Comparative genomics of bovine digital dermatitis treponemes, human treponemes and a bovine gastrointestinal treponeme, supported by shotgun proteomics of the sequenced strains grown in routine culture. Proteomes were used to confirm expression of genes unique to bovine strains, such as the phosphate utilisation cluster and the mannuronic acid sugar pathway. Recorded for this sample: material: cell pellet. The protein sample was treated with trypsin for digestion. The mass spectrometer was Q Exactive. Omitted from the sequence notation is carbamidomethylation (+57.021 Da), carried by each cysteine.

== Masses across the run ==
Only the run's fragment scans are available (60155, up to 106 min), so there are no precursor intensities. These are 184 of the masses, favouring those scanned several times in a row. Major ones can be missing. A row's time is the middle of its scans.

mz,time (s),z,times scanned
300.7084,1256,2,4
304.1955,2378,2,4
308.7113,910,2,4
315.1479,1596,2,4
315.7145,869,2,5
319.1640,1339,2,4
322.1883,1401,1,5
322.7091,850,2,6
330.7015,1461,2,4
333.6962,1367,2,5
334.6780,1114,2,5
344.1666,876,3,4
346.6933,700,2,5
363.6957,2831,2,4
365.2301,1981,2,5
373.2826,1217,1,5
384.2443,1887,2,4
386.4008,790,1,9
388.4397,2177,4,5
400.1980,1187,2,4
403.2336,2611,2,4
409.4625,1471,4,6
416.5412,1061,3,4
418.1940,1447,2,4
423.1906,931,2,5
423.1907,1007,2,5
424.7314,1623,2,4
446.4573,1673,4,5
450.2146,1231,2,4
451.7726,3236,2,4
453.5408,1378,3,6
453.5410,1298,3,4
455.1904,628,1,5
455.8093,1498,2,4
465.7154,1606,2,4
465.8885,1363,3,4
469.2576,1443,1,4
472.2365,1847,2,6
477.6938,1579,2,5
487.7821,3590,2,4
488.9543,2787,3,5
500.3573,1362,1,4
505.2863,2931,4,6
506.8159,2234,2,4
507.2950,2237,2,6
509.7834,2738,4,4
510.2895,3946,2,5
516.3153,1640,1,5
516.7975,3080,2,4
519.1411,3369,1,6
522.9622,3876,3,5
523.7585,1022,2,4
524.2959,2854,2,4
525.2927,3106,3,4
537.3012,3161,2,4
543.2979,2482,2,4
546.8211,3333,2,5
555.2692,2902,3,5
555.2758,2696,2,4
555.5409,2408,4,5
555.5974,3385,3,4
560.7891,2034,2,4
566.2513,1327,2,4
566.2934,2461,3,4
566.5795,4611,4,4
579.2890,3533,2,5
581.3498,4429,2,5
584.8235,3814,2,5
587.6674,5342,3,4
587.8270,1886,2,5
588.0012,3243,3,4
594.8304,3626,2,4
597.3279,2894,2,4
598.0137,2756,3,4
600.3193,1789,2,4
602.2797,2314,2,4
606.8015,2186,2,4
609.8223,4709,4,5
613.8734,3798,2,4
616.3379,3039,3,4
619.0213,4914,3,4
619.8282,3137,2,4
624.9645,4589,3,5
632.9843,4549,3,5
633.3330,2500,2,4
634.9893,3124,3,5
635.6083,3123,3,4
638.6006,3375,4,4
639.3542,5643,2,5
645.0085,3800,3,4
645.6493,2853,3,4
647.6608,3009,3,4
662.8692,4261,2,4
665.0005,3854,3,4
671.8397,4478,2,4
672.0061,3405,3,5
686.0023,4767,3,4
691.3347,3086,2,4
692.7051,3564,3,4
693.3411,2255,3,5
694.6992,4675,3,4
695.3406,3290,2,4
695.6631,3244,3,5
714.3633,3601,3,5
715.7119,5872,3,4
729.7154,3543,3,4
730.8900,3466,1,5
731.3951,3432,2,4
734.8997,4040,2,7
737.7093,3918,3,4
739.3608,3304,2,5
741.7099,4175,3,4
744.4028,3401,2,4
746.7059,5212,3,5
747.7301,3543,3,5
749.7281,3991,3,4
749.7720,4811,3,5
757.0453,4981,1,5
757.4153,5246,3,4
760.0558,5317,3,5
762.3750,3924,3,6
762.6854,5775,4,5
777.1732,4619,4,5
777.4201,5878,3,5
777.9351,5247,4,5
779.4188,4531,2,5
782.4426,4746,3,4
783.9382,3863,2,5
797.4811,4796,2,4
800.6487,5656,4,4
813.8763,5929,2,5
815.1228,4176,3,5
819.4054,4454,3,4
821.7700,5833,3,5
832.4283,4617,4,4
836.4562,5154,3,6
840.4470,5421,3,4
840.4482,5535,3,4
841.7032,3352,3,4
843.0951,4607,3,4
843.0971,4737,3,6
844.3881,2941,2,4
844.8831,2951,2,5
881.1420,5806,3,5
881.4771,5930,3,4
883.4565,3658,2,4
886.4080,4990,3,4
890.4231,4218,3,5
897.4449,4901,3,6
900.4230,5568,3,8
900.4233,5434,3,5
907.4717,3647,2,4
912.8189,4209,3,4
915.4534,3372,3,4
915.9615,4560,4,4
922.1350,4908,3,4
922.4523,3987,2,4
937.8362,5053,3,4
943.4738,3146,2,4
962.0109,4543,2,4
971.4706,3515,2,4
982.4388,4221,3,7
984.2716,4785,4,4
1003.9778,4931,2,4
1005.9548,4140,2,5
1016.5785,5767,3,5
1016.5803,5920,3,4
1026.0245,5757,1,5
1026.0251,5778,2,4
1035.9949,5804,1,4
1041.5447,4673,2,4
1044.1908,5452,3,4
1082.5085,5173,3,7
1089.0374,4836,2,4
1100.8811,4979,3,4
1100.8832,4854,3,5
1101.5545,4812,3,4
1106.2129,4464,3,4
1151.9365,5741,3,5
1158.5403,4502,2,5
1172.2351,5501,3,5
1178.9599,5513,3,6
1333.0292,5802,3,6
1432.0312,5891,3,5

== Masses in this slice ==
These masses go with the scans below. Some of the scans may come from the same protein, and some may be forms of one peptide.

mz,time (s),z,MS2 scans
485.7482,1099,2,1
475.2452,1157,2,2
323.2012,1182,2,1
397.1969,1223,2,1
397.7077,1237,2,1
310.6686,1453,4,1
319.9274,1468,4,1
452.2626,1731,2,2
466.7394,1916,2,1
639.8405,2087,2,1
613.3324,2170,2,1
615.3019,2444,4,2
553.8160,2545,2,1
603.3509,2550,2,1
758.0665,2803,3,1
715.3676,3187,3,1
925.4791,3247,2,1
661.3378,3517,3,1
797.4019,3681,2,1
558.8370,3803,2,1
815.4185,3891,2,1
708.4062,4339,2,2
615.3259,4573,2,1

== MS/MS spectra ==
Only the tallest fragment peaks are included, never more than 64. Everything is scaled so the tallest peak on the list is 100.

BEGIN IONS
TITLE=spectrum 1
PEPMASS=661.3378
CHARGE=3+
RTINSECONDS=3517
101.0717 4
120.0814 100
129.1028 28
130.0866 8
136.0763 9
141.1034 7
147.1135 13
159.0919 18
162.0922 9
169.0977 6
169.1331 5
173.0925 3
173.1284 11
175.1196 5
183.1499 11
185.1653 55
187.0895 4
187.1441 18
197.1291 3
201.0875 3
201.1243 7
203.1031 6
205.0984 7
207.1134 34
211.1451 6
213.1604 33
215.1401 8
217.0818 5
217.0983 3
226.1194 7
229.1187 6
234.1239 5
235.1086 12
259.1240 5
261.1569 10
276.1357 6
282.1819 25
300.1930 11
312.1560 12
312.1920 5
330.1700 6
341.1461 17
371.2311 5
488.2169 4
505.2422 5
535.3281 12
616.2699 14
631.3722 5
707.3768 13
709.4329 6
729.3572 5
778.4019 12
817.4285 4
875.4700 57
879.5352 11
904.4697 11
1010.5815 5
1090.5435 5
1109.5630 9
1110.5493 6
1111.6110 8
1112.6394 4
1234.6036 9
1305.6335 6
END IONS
First choice: FSLDTLAGSWSGEKEINK (confident, 99%)
From: Uncharacterized protein (TPHV1_120032, A0A0B7GR29, Treponema phagedenis)
Fragment annotation: 120.0814 (imm(F)); 129.1028 (y1-H2O); 130.0866 (y1-NH3); 147.1135 (y1); 159.0919 (imm(W)); 207.1134 (a2); 217.0983 (b2-H2O); 235.1086 (b2); 261.1569 (y2); 631.3722 (y5); 817.4285 (y7); 904.4697 (y8); 1090.5435 (y9); 1234.6036 (y11); 1305.6335 (y12)

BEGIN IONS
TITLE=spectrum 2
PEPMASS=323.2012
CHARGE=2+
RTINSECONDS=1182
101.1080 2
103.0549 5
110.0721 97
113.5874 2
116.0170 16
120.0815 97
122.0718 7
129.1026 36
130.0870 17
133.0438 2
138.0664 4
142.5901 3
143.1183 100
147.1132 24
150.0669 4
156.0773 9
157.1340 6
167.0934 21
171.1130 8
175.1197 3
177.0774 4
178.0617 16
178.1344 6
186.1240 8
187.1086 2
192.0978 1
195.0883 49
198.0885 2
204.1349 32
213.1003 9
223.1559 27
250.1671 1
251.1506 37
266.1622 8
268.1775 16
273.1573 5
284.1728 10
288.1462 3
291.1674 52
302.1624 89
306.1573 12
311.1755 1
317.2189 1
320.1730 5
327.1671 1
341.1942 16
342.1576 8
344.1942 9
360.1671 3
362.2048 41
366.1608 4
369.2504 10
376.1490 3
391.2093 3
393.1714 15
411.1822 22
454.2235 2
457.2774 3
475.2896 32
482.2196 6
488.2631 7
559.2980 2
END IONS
First choice: GIIASGK (probable, 90%)
From: Urocanate reductase (FUT82_04145, A0A0B7GRK1, Treponema phagedenis)
Fragment annotation: 101.1080 (imm(K)); 129.1026 (y1-H2O); 130.0870 (y1-NH3); 143.1183 (a2); 147.1132 (y1); 171.1130 (b2); 186.1240 (y2-H2O); 187.1086 (y2-NH3); 204.1349 (y2); 273.1573 (y3-H2O); 291.1674 (y3); 344.1942 (y4-H2O); 362.2048 (y4); 457.2774 (y5-H2O); 475.2896 (y5)
Looks chimeric with: HLCAFGHK (3+, m/z 323.83): 251.1506 (b2); 284.1728 (y2); 341.1942 (y3); 411.1822 (b3); 482.2196 (b4); 488.2631 (y4); 559.2980 (y5)

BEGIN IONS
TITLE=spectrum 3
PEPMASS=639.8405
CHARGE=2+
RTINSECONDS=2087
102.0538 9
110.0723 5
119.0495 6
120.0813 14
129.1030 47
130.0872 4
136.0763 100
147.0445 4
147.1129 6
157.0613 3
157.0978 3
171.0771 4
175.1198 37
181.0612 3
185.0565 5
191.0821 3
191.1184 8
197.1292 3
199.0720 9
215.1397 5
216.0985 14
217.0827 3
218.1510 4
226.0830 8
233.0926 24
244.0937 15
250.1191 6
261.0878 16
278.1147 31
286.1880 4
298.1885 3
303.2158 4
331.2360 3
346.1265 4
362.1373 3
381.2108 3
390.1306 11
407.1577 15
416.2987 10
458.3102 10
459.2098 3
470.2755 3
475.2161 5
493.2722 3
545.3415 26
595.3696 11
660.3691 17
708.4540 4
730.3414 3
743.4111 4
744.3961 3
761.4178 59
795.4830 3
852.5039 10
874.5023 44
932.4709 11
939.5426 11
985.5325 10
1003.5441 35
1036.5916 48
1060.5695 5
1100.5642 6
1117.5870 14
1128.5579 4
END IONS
First choice: AFKGDSLNDLAK (probable, 90%)
From: Urocanate reductase (FUT82_04145, A0A0B7GRK1, Treponema phagedenis)
Fragment annotation: 120.0813 (imm(F)); 129.1030 (y1-H2O); 130.0872 (y1-NH3); 147.1129 (y1); 191.1184 (a2); 218.1510 (y2); 331.2360 (y3); 932.4709 (y9); 1060.5695 (y10)
Looks chimeric with: YNELTDELKR (2+, m/z 640.83): 175.1198 (y1); 278.1147 (b2); 303.2158 (y2); 407.1577 (b3); 416.2987 (y3); 545.3415 (y4); 660.3691 (y5); 761.4178 (y6); 874.5023 (y7); 1003.5441 (y8); 1117.5870 (y9)

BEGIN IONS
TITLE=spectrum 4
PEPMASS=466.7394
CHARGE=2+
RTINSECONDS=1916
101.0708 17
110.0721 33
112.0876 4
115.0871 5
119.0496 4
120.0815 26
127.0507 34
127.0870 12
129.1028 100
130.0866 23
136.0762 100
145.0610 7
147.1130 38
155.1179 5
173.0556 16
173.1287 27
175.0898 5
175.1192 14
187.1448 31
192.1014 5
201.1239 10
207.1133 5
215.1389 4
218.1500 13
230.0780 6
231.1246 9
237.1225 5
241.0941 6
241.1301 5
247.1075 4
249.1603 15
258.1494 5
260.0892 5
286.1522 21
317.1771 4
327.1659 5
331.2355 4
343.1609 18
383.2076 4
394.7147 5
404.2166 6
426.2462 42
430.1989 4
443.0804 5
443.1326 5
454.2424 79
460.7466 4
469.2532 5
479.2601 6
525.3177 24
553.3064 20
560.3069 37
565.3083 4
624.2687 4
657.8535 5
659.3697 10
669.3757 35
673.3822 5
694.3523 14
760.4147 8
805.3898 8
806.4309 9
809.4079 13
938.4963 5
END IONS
Compared with scan 3, this peptide measures about 346.20 Da lighter. Recurring here: scan 3's y1, y2 and y3.
First choice: GDSLNDLAK (confident, 99%)
From: Urocanate reductase (FUT82_04145, A0A0B7GRK1, Treponema phagedenis)
Fragment annotation: 129.1028 (y1-H2O); 130.0866 (y1-NH3); 145.0610 (a2); 147.1130 (y1); 173.0556 (b2); 201.1239 (y2-NH3); 218.1500 (y2); 260.0892 (b3); 331.2355 (y3); 560.3069 (y5); 673.3822 (y6); 760.4147 (y7)

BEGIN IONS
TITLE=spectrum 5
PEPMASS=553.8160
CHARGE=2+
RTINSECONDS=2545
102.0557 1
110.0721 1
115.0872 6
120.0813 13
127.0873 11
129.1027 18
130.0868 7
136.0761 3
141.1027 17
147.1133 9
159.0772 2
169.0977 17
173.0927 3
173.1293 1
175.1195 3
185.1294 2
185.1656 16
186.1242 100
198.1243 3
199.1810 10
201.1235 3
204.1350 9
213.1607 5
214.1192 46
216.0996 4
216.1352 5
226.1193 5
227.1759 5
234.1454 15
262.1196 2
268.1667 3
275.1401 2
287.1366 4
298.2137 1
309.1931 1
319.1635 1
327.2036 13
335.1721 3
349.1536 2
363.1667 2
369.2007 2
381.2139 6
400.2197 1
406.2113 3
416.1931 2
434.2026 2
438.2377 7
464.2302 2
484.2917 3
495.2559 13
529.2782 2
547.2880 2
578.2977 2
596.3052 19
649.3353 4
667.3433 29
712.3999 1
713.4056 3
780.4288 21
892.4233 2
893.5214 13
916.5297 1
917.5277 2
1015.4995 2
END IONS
First choice: NVIIATGGFSK (confident, 99%)
From: Urocanate reductase (FUT82_04145, A0A0B7GRK1, Treponema phagedenis)
Fragment annotation: 120.0813 (imm(F)); 129.1027 (y1-H2O); 130.0868 (y1-NH3); 147.1133 (y1); 159.0772 (internal-TG); 173.0927 (internal-AT); 185.1294 (internal-IA); 185.1656 (internal-VI-CO); 186.1242 (a2); 199.1810 (internal-II-CO); 213.1607 (internal-VI); 214.1192 (b2); 216.0996 (internal-TGG); 216.1352 (y2-H2O); 227.1759 (internal-II); 234.1454 (y2); 262.1196 (internal-GGF); 287.1366 (internal-ATGG); 298.2137 (internal-IIA); 309.1931 (b3-H2O); 327.2036 (b3); 349.1536 (internal-GGFS); 363.1667 (internal-TGGF); 381.2139 (y3); 438.2377 (y4); 495.2559 (y5); 578.2977 (y6-H2O); 596.3052 (y6); 649.3353 (y7-H2O); 667.3433 (y7); 780.4288 (y8)

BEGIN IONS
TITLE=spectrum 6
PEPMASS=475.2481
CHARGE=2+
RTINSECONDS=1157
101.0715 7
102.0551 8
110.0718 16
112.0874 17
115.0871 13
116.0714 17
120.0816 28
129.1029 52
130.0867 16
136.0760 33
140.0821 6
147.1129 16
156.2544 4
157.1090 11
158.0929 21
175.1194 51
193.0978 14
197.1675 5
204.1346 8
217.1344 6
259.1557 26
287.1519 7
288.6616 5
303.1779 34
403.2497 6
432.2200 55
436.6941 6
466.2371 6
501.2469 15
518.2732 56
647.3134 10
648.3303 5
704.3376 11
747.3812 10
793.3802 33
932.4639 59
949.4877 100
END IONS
First choice: RFVDEGAR (confident, 99%)
From: Urocanate reductase (FUT82_04145, A0A0B7GRK1, Treponema phagedenis)
Fragment annotation: 102.0551 (imm(E)); 112.0874 (imm(R-NH3)); 120.0816 (imm(F)); 157.1090 (y1-H2O); 158.0929 (y1-NH3); 175.1194 (y1); 287.1519 (b2-NH3); 303.1779 (y3); 403.2497 (b3); 432.2200 (y4); 466.2371 (precursor-H2O++); 501.2469 (b4-NH3); 518.2732 (b4); 647.3134 (b5); 704.3376 (b6); 793.3802 (y7); 949.4877 (precursor)

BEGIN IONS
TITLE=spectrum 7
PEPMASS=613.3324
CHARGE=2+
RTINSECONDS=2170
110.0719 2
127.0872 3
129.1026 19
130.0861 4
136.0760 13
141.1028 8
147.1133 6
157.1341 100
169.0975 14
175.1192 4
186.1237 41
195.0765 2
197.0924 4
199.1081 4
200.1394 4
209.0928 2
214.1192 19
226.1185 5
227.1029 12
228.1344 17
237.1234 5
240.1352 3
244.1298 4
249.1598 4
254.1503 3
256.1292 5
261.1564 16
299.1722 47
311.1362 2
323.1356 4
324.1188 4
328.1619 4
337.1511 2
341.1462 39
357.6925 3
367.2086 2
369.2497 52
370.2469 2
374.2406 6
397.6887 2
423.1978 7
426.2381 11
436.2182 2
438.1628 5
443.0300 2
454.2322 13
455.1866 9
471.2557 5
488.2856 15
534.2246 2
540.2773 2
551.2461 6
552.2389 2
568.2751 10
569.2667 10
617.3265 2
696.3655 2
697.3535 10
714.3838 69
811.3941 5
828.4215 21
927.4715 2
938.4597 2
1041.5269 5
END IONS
First choice: AINVNPENLNK (confident, 99%)
From: Urocanate reductase (FUT82_04145, A0A0B7GRK1, Treponema phagedenis)
Fragment annotation: 129.1026 (y1-H2O); 130.0861 (y1-NH3); 147.1133 (y1); 157.1341 (a2); 186.1237 (internal-NV-CO); 199.1081 (internal-PE-CO); 200.1394 (internal-IN-CO); 209.0928 (internal-PE-H2O); 214.1192 (internal-NV); 227.1029 (internal-PE); 228.1344 (internal-IN); 244.1298 (y2-NH3); 261.1564 (y2); 299.1722 (b3); 323.1356 (internal-NPE-H2O); 328.1619 (internal-NVN); 341.1462 (internal-NPE); 357.6925 (y6++); 374.2406 (y3); 454.2322 (internal-PENL); 455.1866 (internal-NPEN); 471.2557 (y4-NH3); 488.2856 (y4); 568.2751 (internal-PENLN); 617.3265 (y5); 696.3655 (y6-H2O); 697.3535 (y6-NH3); 714.3838 (y6); 811.3941 (y7-NH3); 828.4215 (y7); 1041.5269 (y9)

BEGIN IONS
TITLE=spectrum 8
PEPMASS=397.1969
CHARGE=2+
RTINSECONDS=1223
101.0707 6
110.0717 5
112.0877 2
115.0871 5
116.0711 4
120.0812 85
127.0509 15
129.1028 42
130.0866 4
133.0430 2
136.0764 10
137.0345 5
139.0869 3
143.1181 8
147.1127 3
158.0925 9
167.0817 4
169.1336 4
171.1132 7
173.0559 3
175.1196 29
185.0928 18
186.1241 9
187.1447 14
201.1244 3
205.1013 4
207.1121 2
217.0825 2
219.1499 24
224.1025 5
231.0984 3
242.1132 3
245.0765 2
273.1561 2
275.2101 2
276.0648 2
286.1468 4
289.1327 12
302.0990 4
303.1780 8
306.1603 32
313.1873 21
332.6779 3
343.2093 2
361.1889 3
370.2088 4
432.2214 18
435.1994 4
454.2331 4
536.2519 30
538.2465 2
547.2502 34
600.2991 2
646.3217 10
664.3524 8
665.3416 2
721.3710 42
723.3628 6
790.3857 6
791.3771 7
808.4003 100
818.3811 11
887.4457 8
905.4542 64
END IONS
Against scan 6, the neutral mass is about 156.10 Da lighter. Shared peaks include scan 6's y1, y3 and y4.
First choice: FVDEGAR (confident, 98%)
From: Urocanate reductase (FUT82_04145, A0A0B7GRK1, Treponema phagedenis)
Fragment annotation: 112.0877 (imm(R-NH3)); 120.0812 (imm(F)); 158.0925 (y1-NH3); 175.1196 (y1); 219.1499 (a2); 302.0990 (internal-DEG); 303.1780 (y3); 432.2214 (y4); 547.2502 (y5); 646.3217 (y6)
Looks chimeric with: IGDPSGKTEMR (3+, m/z 397.53): 171.1132 (b2); 306.1603 (y2); 536.2519 (y4); 721.3710 (y6); 808.4003 (y7); 905.4542 (y8)

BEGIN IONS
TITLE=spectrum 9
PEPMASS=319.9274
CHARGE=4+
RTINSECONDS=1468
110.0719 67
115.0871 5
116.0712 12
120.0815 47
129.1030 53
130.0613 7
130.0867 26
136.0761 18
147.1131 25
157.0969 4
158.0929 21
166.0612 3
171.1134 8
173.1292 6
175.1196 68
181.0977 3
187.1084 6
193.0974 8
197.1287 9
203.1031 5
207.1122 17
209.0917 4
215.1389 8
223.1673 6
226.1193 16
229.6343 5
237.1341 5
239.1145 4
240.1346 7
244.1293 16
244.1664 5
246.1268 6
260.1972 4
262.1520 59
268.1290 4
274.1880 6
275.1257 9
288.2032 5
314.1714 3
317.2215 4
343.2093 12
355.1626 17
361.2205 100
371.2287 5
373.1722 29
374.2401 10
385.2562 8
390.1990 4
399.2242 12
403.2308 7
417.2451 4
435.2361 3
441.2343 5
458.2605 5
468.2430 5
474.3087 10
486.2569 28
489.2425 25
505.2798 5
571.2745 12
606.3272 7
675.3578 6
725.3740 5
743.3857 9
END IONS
First choice: VPTVHHTMGGLK (confident, 99%)
From: Urocanate reductase (FUT82_04145, A0A0B7GRK1, Treponema phagedenis)
Fragment annotation: 110.0719 (imm(H)); 129.1030 (y1-H2O); 130.0867 (y1-NH3); 147.1131 (y1); 197.1287 (b2); 260.1972 (y2); 317.2215 (y3); 374.2401 (y4); 505.2798 (y5); 606.3272 (y6); 725.3740 (y7-H2O); 743.3857 (y7)

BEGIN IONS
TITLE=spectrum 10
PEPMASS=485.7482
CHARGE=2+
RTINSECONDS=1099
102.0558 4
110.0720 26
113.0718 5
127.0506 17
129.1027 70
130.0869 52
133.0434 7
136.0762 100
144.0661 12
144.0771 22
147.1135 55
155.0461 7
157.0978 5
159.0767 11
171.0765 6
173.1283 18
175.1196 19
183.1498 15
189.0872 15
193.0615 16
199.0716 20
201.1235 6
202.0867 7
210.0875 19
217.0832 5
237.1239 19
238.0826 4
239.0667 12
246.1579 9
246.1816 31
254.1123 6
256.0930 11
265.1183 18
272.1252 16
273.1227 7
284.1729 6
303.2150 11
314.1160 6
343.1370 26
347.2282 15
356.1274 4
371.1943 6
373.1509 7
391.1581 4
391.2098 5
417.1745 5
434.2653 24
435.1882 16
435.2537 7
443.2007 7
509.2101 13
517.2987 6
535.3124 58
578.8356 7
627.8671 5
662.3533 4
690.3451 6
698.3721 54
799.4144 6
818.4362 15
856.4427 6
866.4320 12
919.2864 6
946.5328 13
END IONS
First choice: NGTYTSTVK (confident, 99%)
From: Urocanate reductase (FUT82_04145, A0A0B7GRK1, Treponema phagedenis)
Fragment annotation: 129.1027 (y1-H2O); 130.0869 (y1-NH3); 136.0762 (imm(Y)); 144.0771 (a2); 147.1135 (y1); 155.0461 (b2-NH3); 159.0767 (internal-GT); 171.0765 (internal-TS-H2O); 173.1283 (internal-TV-CO); 189.0872 (internal-TS); 201.1235 (internal-TV); 237.1239 (internal-TY-CO); 246.1816 (y2); 256.0930 (b3-NH3); 265.1183 (internal-TY); 273.1227 (b3); 347.2282 (y3); 391.2098 (y7-H2O++); 434.2653 (y4); 517.2987 (y5-H2O); 535.3124 (y5); 698.3721 (y6); 799.4144 (y7); 856.4427 (y8)

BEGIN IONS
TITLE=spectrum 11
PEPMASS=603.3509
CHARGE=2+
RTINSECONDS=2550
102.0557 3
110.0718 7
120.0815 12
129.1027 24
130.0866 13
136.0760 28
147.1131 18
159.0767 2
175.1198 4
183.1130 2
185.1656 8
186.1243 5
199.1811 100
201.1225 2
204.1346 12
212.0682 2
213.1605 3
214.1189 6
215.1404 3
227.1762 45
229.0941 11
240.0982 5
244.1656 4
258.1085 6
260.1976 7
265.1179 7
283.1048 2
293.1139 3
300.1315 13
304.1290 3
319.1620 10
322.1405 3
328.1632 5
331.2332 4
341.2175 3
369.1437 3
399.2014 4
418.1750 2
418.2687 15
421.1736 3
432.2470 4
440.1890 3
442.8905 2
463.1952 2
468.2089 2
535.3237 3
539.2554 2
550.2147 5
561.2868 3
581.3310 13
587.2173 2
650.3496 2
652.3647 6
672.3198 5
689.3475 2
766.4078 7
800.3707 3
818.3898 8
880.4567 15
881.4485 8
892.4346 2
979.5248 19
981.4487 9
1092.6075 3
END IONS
First choice: ILVNNAYSAIK (confident, 99%)
From: Urocanate reductase (FUT82_04145, A0A0B7GRK1, Treponema phagedenis)
Fragment annotation: 129.1027 (y1-H2O); 130.0866 (y1-NH3); 136.0760 (imm(Y)); 147.1131 (y1); 159.0767 (internal-SA); 185.1656 (internal-LV-CO); 186.1243 (internal-VN-CO); 199.1811 (a2); 213.1605 (internal-LV); 214.1189 (internal-VN); 227.1762 (b2); 229.0941 (internal-NN); 260.1976 (y2); 300.1315 (internal-NNA); 304.1290 (internal-AYS-H2O); 322.1405 (internal-AYS); 328.1632 (internal-VNN); 331.2332 (y3); 399.2014 (internal-VNNA); 418.2687 (y4); 463.1952 (internal-NNAY); 581.3310 (y5); 652.3647 (y6); 766.4078 (y7); 880.4567 (y8); 979.5248 (y9); 1092.6075 (y10)
Looks chimeric with: LLYEQEIDGK (2+, m/z 604.32): 204.1346 (y2); 319.1620 (y3); 432.2470 (y4); 561.2868 (y5); 689.3475 (y6); 818.3898 (y7); 981.4487 (y8)

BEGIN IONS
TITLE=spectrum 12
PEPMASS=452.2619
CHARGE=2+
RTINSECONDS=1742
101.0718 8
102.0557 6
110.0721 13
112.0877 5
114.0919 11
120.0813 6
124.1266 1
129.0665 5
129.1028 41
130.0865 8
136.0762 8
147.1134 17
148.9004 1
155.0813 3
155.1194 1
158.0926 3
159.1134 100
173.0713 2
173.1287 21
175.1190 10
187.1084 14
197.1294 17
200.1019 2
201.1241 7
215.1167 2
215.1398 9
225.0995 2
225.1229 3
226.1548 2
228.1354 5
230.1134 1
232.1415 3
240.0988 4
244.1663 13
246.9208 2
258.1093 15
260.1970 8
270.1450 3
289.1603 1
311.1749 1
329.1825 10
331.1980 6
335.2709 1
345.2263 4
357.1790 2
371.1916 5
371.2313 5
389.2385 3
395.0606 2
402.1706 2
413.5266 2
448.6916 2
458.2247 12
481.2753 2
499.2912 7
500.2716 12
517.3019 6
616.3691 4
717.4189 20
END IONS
First choice: SVTVQELK (confident, 99%)
From: DeoR/GlpR transcriptional regulator (FUT82_00175, A0A0B7H3F4, Treponema phagedenis)
Fragment annotation: 101.0718 (imm(Q)); 102.0557 (imm(E)); 129.1028 (y1-H2O); 130.0865 (y1-NH3); 147.1134 (y1); 159.1134 (a2); 173.1287 (internal-VT-CO); 187.1084 (b2); 201.1241 (internal-VT); 228.1354 (internal-VQ); 230.1134 (internal-QE-CO); 240.0988 (internal-QE-H2O); 258.1093 (internal-QE); 260.1970 (y2); 270.1450 (b3-H2O); 311.1749 (internal-TVQ-H2O); 329.1825 (internal-TVQ); 357.1790 (internal-VQE); 371.1916 (internal-QEL); 371.2313 (y3-H2O); 389.2385 (y3); 458.2247 (internal-TVQE); 499.2912 (y4-H2O); 500.2716 (y4-NH3); 517.3019 (y4); 616.3691 (y5); 717.4189 (y6)

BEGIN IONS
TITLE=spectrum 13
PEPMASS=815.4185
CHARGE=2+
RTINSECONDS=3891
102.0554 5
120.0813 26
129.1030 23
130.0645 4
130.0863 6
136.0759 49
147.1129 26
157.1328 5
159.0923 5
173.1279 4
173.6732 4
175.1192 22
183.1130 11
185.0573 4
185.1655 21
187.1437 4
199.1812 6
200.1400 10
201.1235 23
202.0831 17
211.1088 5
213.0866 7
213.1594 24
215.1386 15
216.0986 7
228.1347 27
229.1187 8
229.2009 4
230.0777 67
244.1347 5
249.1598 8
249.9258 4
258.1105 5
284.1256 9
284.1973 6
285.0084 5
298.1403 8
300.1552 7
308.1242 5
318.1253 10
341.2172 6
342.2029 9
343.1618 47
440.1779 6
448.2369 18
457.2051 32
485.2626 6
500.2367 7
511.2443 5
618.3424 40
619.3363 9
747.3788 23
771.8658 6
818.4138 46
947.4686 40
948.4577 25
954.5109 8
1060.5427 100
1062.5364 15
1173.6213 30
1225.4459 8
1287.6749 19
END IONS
First choice: NDLNILEAEGIICR (confident, 99%)
From: DeoR/GlpR transcriptional regulator (FUT82_00175, A0A0B7H3F4, Treponema phagedenis)
Fragment annotation: 102.0554 (imm(E)); 175.1192 (y1); 200.1400 (internal-LN-CO); 201.1235 (internal-DL-CO); 202.0831 (a2); 228.1347 (internal-LN); 229.1187 (internal-DL); 230.0777 (b2); 258.1105 (internal-AEG); 284.1973 (internal-GII); 300.1552 (internal-EGI); 318.1253 (y2-NH3); 341.2172 (internal-LNI); 343.1618 (b3); 440.1779 (b4-NH3); 448.2369 (y3); 457.2051 (b4); 618.3424 (y5); 747.3788 (y6); 818.4138 (y7); 947.4686 (y8); 1060.5427 (y9); 1173.6213 (y10); 1287.6749 (y11)

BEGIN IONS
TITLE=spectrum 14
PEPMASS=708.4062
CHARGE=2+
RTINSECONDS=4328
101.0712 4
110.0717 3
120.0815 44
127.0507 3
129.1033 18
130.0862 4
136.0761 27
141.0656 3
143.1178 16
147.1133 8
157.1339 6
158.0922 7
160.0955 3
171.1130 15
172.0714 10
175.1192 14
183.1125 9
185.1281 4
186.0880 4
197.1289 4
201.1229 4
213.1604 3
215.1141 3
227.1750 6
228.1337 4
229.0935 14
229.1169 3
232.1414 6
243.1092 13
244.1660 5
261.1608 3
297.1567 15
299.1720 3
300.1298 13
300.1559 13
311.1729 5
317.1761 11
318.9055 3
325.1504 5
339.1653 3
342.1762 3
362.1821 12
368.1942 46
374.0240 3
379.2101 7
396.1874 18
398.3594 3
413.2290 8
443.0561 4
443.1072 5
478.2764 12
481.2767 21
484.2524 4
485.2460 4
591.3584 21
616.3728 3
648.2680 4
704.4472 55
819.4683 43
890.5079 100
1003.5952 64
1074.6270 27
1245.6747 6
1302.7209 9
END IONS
First choice: LGGNALADIIVFGR (confident, 99%)
From: Urocanate reductase (FUT82_04145, A0A0B7GRK1, Treponema phagedenis)
Fragment annotation: 120.0815 (imm(F)); 143.1178 (a2); 157.1339 (internal-AL-CO); 158.0922 (y1-NH3); 171.1130 (b2); 172.0714 (internal-GN); 175.1192 (y1); 185.1281 (internal-AL); 186.0880 (internal-NA); 201.1229 (internal-DI-CO); 213.1604 (internal-IV); 215.1141 (y2-NH3); 227.1750 (internal-II); 228.1337 (b3); 229.0935 (internal-GGN); 229.1169 (internal-DI); 232.1414 (y2); 243.1092 (internal-GNA); 299.1720 (internal-NAL); 300.1298 (internal-GGNA); 300.1559 (internal-LAD); 325.1504 (b4-NH3); 342.1762 (b4); 362.1821 (y3-NH3); 379.2101 (y3); 396.1874 (b5-NH3); 478.2764 (y4); 591.3584 (y5); 704.4472 (y6); 819.4683 (y7); 890.5079 (y8); 1003.5952 (y9); 1074.6270 (y10); 1245.6747 (y12); 1302.7209 (y13)

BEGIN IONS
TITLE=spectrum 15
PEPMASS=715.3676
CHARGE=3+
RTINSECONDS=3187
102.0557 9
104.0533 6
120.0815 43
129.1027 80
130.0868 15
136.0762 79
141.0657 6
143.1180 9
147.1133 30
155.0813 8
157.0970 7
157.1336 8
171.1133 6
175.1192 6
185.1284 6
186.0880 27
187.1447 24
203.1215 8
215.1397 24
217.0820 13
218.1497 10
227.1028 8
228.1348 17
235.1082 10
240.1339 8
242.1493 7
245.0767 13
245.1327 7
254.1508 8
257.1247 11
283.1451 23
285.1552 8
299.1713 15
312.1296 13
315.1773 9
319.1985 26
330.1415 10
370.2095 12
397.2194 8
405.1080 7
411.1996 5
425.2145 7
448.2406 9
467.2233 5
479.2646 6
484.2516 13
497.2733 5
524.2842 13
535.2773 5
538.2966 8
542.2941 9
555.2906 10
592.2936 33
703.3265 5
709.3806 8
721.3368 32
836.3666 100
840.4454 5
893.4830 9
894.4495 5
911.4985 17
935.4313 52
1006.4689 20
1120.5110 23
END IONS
First choice: VGGNTILAGGALNAVDEGSETAK (confident, 99%)
From: Urocanate reductase (FUT82_04145, A0A0B7GRK1, Treponema phagedenis)
Fragment annotation: 102.0557 (imm(E)); 129.1027 (a2); 130.0868 (y1-NH3); 143.1180 (internal-AV-CO); 147.1133 (y1); 157.0970 (b2); 157.1336 (internal-LA-CO); 171.1133 (internal-AV); 185.1284 (internal-LA); 186.0880 (internal-NA); 187.1447 (internal-TI-CO); 215.1397 (internal-TI); 217.0820 (internal-SE); 218.1497 (y2); 228.1348 (internal-LN); 242.1493 (internal-LAG); 245.0767 (internal-DE); 257.1247 (internal-AGGA); 285.1552 (internal-NAV); 299.1713 (internal-ALN); 319.1985 (y3); 330.1415 (internal-GGNT); 370.2095 (internal-ALNA); 411.1996 (b5-H2O); 448.2406 (y4); 524.2842 (b6-H2O); 535.2773 (y5); 542.2941 (b6); 592.2936 (y6); 703.3265 (y7-H2O); 709.3806 (b8-NH3); 721.3368 (y7); 836.3666 (y8); 893.4830 (b11-H2O); 911.4985 (b11); 935.4313 (y9); 1006.4689 (y10); 1120.5110 (y11)

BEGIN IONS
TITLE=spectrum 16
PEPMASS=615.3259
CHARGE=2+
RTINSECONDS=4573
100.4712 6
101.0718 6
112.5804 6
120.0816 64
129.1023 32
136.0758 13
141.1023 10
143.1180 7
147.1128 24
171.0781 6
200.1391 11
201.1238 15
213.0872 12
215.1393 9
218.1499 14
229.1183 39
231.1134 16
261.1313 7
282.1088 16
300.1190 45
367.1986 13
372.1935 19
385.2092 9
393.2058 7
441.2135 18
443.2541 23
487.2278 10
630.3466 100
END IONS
First choice: (-17.03)-QFLDIPDSIAK (confident, 99%)
From: Uncharacterized protein (TPHV1_120032, A0A0B7GR29, Treponema phagedenis)
Fragment annotation: 101.0718 (imm(Q)); 120.0816 (imm(F)); 129.1023 (y1-H2O); 147.1128 (y1); 200.1391 (y2-H2O); 201.1238 (y2-NH3); 213.0872 (internal-PD); 218.1499 (y2); 229.1183 (internal-LD); 231.1134 (a2); 282.1088 (internal-PDS-H2O); 300.1190 (internal-PDS); 372.1935 (b3); 630.3466 (y6)

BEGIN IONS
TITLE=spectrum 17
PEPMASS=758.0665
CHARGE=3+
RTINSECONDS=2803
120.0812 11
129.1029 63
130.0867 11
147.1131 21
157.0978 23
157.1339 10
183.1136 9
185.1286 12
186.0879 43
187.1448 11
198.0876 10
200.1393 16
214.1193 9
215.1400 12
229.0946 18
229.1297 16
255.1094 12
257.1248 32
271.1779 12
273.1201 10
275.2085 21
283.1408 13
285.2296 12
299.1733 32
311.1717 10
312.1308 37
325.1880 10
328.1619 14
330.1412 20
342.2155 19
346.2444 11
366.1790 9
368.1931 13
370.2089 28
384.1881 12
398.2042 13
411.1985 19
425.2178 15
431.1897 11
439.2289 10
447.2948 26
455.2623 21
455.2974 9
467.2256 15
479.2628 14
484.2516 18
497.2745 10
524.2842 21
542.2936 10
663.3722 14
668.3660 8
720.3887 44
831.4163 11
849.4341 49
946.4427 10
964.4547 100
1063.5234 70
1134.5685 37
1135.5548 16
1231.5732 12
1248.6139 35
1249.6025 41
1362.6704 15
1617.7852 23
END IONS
Compared with scan 15, this peptide measures about 128.10 Da heavier. Recurring here: scan 15's b2, b6 and y1. Shifted by that mass: scan 15's y2 to 346.2444 (y3 here), y3 to 447.2948 (y4 here), y5 to 663.3722 (y6 here), y6 to 720.3887 (y7 here), y7 to 849.4341 (y8 here).
First choice: VGGNTILAGGALNAVDEGSETAKK (confident, 99%)
From: Urocanate reductase (FUT82_04145, A0A0B7GRK1, Treponema phagedenis)
Fragment annotation: 129.1029 (a2); 130.0867 (y1-NH3); 147.1131 (y1); 157.0978 (b2); 157.1339 (internal-LA-CO); 185.1286 (internal-LA); 186.0879 (internal-NA); 187.1448 (internal-TI-CO); 200.1393 (internal-AK); 214.1193 (b3); 215.1400 (internal-TI); 229.0946 (internal-GGN); 255.1094 (internal-GNT-H2O); 257.1248 (internal-AGGA); 273.1201 (internal-GNT); 275.2085 (y2); 299.1733 (internal-ALN); 328.1619 (b4); 330.1412 (internal-GGNT); 346.2444 (y3); 370.2089 (internal-ALNA); 411.1985 (b5-H2O); 425.2178 (y8++); 447.2948 (y4); 524.2842 (b6-H2O); 542.2936 (b6); 663.3722 (y6); 720.3887 (y7); 831.4163 (y8-H2O); 849.4341 (y8); 946.4427 (y9-H2O); 964.4547 (y9); 1063.5234 (y10); 1134.5685 (y11); 1231.5732 (y12-NH3); 1248.6139 (y12)

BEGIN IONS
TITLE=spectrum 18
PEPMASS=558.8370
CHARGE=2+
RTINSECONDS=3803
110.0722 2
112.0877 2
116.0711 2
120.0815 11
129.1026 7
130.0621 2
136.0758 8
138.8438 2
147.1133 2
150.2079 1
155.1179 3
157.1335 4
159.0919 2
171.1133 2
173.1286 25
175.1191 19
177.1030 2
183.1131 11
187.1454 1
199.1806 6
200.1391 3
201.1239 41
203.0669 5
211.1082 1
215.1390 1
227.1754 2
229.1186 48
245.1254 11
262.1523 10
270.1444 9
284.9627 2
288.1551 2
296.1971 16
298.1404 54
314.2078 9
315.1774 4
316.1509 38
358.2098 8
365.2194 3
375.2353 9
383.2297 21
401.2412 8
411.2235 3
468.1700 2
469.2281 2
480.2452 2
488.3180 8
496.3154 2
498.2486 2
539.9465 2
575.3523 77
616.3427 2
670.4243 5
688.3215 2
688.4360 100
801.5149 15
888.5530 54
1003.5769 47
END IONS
First choice: IDSIISIISR (confident, 99%)
From: DeoR/GlpR transcriptional regulator (FUT82_00175, A0A0B7H3F4, Treponema phagedenis)
Fragment annotation: 112.0877 (imm(R-NH3)); 175.1191 (y1); 199.1806 (internal-II-CO); 201.1239 (a2); 203.0669 (internal-DS); 211.1082 (b2-H2O); 227.1754 (internal-II); 229.1186 (b2); 245.1254 (y2-NH3); 262.1523 (y2); 288.1551 (a3); 296.1971 (internal-SII-H2O); 298.1404 (b3-H2O); 314.2078 (internal-SII); 316.1509 (b3); 358.2098 (y3-NH3); 375.2353 (y3); 401.2412 (internal-SIIS); 411.2235 (b4-H2O); 488.3180 (y4); 575.3523 (y5); 670.4243 (y6-H2O); 688.4360 (y6); 801.5149 (y7); 888.5530 (y8); 1003.5769 (y9)

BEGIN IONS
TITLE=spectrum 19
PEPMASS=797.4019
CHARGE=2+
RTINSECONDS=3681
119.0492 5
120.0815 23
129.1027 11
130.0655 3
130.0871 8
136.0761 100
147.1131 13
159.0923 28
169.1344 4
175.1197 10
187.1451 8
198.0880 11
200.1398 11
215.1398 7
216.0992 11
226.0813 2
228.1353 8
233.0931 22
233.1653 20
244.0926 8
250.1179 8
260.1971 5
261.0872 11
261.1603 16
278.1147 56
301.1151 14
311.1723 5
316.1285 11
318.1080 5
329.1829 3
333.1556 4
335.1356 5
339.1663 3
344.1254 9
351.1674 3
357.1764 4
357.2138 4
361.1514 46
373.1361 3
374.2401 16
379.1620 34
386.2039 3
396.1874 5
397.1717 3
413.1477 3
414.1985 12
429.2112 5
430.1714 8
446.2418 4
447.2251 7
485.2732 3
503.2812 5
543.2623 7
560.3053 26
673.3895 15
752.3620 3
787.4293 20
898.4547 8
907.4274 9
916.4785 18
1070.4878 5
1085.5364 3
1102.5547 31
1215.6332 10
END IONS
First choice: YNTLWENLGENIK (confident, 99%)
From: Urocanate reductase (FUT82_04145, A0A0B7GRK1, Treponema phagedenis)
Fragment annotation: 129.1027 (y1-H2O); 130.0871 (y1-NH3); 136.0761 (imm(Y)); 147.1131 (y1); 159.0923 (imm(W)); 187.1451 (internal-TL-CO); 198.0880 (internal-NT-H2O); 200.1398 (internal-NL-CO); 215.1398 (internal-TL); 216.0992 (internal-NT); 226.0813 (internal-EN-H2O); 228.1353 (internal-NL); 244.0926 (internal-EN); 250.1179 (a2); 260.1971 (y2); 261.0872 (b2-NH3); 278.1147 (b2); 301.1151 (internal-GEN); 311.1723 (internal-NTL-H2O); 316.1285 (internal-WE); 329.1829 (internal-NTL); 339.1663 (internal-ENL-H2O); 351.1674 (a3); 357.1764 (internal-ENL); 357.2138 (y3-NH3); 361.1514 (b3-H2O); 374.2401 (y3); 379.1620 (b3); 414.1985 (internal-ENLG); 429.2112 (internal-LWE); 430.1714 (internal-WEN); 485.2732 (y4-H2O); 503.2812 (y4); 543.2623 (y9-NH3++); 560.3053 (y5); 673.3895 (y6); 787.4293 (y7); 916.4785 (y8); 1085.5364 (y9-NH3); 1102.5547 (y9); 1215.6332 (y10)

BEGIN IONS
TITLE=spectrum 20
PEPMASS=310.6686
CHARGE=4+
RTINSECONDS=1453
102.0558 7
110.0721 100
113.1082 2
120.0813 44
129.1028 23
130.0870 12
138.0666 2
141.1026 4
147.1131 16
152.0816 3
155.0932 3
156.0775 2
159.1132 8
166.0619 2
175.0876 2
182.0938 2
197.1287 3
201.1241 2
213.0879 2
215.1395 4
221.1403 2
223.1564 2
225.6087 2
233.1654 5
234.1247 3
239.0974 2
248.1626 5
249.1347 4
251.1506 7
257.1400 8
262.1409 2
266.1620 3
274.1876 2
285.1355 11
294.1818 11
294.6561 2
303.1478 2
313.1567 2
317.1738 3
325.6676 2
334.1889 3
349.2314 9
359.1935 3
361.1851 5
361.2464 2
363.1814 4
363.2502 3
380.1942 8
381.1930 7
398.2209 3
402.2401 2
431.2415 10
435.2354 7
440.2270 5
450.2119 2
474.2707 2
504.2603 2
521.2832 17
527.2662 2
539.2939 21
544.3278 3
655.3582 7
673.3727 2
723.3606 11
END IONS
First choice: HKDSVELHFK (confident, 99%)
From: Urocanate reductase (FUT82_04145, A0A0B7GRK1, Treponema phagedenis)
Fragment annotation: 102.0558 (imm(E)); 110.0721 (imm(H)); 120.0813 (imm(F)); 129.1028 (y1-H2O); 130.0870 (y1-NH3); 147.1131 (y1); 182.0938 (b3-H2O++); 223.1564 (internal-LH-CO); 225.6087 (b4-H2O++); 249.1347 (b2-NH3); 251.1506 (internal-LH); 257.1400 (internal-HF-CO); 266.1620 (b2); 285.1355 (internal-HF); 294.1818 (y2); 363.1814 (b3-H2O); 380.1942 (internal-ELH); 381.1930 (b3); 398.2209 (internal-LHF); 431.2415 (y3); 450.2119 (b4-H2O); 527.2662 (internal-ELHF); 544.3278 (y4); 655.3582 (y5-H2O); 673.3727 (y5)

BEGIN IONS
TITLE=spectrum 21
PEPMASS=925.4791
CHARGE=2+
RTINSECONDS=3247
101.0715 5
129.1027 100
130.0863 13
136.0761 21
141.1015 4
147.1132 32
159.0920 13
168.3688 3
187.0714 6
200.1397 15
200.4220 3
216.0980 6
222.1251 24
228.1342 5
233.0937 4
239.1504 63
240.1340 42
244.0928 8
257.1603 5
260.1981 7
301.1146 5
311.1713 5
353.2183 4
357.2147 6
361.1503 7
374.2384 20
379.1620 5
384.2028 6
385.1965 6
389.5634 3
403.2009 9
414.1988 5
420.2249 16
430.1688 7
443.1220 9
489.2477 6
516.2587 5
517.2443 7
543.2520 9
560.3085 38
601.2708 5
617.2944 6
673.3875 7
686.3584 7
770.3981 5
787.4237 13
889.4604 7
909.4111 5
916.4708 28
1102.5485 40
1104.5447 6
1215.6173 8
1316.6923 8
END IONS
Against scan 19, the neutral mass is about 256.15 Da heavier. The peaks in common include scan 19's y2, y3, y5, y6, y7, y8, y9 and y10.
First choice: QKYNTLWENLGENIK (confident, 99%)
From: Urocanate reductase (FUT82_04145, A0A0B7GRK1, Treponema phagedenis)
Fragment annotation: 101.0715 (a1); 129.1027 (y1-H2O); 130.0863 (y1-NH3); 136.0761 (imm(Y)); 147.1132 (y1); 159.0920 (imm(W)); 187.0714 (internal-GE); 200.1397 (internal-NL-CO); 216.0980 (internal-NT); 228.1342 (internal-NL); 239.1504 (b2-H2O); 240.1340 (b2-NH3); 244.0928 (internal-EN); 257.1603 (b2); 260.1981 (y2); 301.1146 (internal-GEN); 357.2147 (y3-NH3); 361.1503 (internal-YNT-H2O); 374.2384 (y3); 379.1620 (internal-YNT); 403.2009 (b3-NH3); 414.1988 (internal-ENLG); 420.2249 (b3); 430.1688 (internal-WEN); 516.2587 (b4-H2O); 517.2443 (b4-NH3); 543.2520 (internal-LWEN); 560.3085 (y5); 617.2944 (b5-H2O); 673.3875 (y6); 770.3981 (y7-NH3); 787.4237 (y7); 916.4708 (y8); 1102.5485 (y9); 1215.6173 (y10); 1316.6923 (y11)

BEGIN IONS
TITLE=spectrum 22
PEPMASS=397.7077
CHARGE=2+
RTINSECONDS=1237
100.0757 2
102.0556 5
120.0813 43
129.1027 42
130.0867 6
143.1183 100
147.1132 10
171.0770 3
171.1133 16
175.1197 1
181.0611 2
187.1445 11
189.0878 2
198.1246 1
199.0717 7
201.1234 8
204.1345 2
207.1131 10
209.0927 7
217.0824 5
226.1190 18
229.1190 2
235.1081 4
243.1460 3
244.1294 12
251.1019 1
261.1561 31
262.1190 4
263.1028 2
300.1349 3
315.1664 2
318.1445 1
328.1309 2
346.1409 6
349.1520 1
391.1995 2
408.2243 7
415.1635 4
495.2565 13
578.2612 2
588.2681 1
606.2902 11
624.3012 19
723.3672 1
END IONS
First choice: AVESFNK (confident, 99%)
From: Urocanate reductase (FUT82_04145, A0A0B7GRK1, Treponema phagedenis)
Fragment annotation: 102.0556 (imm(E)); 120.0813 (imm(F)); 129.1027 (y1-H2O); 130.0867 (y1-NH3); 143.1183 (a2); 147.1132 (y1); 171.1133 (b2); 189.0878 (internal-ES-CO); 199.0717 (internal-ES-H2O); 201.1234 (internal-VE-CO); 207.1131 (internal-SF-CO); 217.0824 (internal-ES); 229.1190 (internal-VE); 235.1081 (internal-SF); 243.1460 (y2-H2O); 244.1294 (y2-NH3); 261.1561 (y2); 262.1190 (internal-FN); 349.1520 (internal-SFN); 391.1995 (y3-NH3); 408.2243 (y3); 495.2565 (y4); 606.2902 (y5-H2O); 624.3012 (y5); 723.3672 (y6)

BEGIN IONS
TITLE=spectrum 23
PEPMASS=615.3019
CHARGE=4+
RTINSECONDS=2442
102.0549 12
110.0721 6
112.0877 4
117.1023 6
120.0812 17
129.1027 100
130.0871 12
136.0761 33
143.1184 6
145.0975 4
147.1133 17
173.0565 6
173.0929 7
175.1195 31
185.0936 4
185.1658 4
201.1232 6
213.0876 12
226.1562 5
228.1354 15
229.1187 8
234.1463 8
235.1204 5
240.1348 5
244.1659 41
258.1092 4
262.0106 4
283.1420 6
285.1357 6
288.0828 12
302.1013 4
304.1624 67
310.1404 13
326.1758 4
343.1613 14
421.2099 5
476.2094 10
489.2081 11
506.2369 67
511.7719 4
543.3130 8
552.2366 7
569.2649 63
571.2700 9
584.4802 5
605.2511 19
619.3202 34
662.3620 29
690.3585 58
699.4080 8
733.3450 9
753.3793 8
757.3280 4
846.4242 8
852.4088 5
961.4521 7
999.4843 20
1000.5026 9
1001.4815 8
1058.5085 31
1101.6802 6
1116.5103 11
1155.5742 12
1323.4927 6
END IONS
First choice: no confident match

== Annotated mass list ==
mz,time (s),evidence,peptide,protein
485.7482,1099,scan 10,NGTYTSTVK,Urocanate reductase (A0A0B7GRK1)
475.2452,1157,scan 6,RFVDEGAR,Urocanate reductase (A0A0B7GRK1)
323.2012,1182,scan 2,GIIASGK,Urocanate reductase (A0A0B7GRK1)
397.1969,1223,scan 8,FVDEGAR,Urocanate reductase (A0A0B7GRK1)
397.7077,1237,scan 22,AVESFNK,Urocanate reductase (A0A0B7GRK1)
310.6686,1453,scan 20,HKDSVELHFK,Urocanate reductase (A0A0B7GRK1)
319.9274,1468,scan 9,VPTVHHTMGGLK,Urocanate reductase (A0A0B7GRK1)
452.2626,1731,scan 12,SVTVQELK,DeoR/GlpR transcriptional regulator (A0A0B7H3F4)
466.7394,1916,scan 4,GDSLNDLAK,Urocanate reductase (A0A0B7GRK1)
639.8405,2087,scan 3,AFKGDSLNDLAK,Urocanate reductase (A0A0B7GRK1)
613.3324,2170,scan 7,AINVNPENLNK,Urocanate reductase (A0A0B7GRK1)
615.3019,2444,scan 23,unlabelled,-
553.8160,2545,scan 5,NVIIATGGFSK,Urocanate reductase (A0A0B7GRK1)
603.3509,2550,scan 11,ILVNNAYSAIK,Urocanate reductase (A0A0B7GRK1)
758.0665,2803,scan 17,VGGNTILAGGALNAVDEGSETAKK,Urocanate reductase (A0A0B7GRK1)
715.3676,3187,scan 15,VGGNTILAGGALNAVDEGSETAK,Urocanate reductase (A0A0B7GRK1)
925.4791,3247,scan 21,QKYNTLWENLGENIK,Urocanate reductase (A0A0B7GRK1)
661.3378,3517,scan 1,FSLDTLAGSWSGEKEINK,Uncharacterized protein (A0A0B7GR29)
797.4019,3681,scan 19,YNTLWENLGENIK,Urocanate reductase (A0A0B7GRK1)
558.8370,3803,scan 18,IDSIISIISR,DeoR/GlpR transcriptional regulator (A0A0B7H3F4)
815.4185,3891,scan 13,NDLNILEAEGIICR,DeoR/GlpR transcriptional regulator (A0A0B7H3F4)
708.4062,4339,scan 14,LGGNALADIIVFGR,Urocanate reductase (A0A0B7GRK1)
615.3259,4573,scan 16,(-17.03)-QFLDIPDSIAK,Uncharacterized protein (A0A0B7GR29)

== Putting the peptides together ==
- Scans 1 and 16: 2 peptides of Uncharacterized protein (TPHV1_120032, A0A0B7GR29, Treponema phagedenis). These scans cover residues 176-193 and 236-246 of its 299 residues.
- Scans 2, 3, 4, 5, 6, 7, 8, 9, 10, 11, 14, 15, 17, 19, 20, 21 and 22: 17 peptides of Urocanate reductase (FUT82_04145, A0A0B7GRK1, Treponema phagedenis). These scans cover residues 34-42, 175-208, 225-235, 304-310, 321-331, 337-351, 412-419, 466-495, 525-536 and 570-583 of its 593 residues.
- Scans 12, 13 and 18: 3 peptides of DeoR/GlpR transcriptional regulator (FUT82_00175, A0A0B7H3F4, Treponema phagedenis). These scans cover residues 7-16, 19-26 and 38-51 of its 255 residues.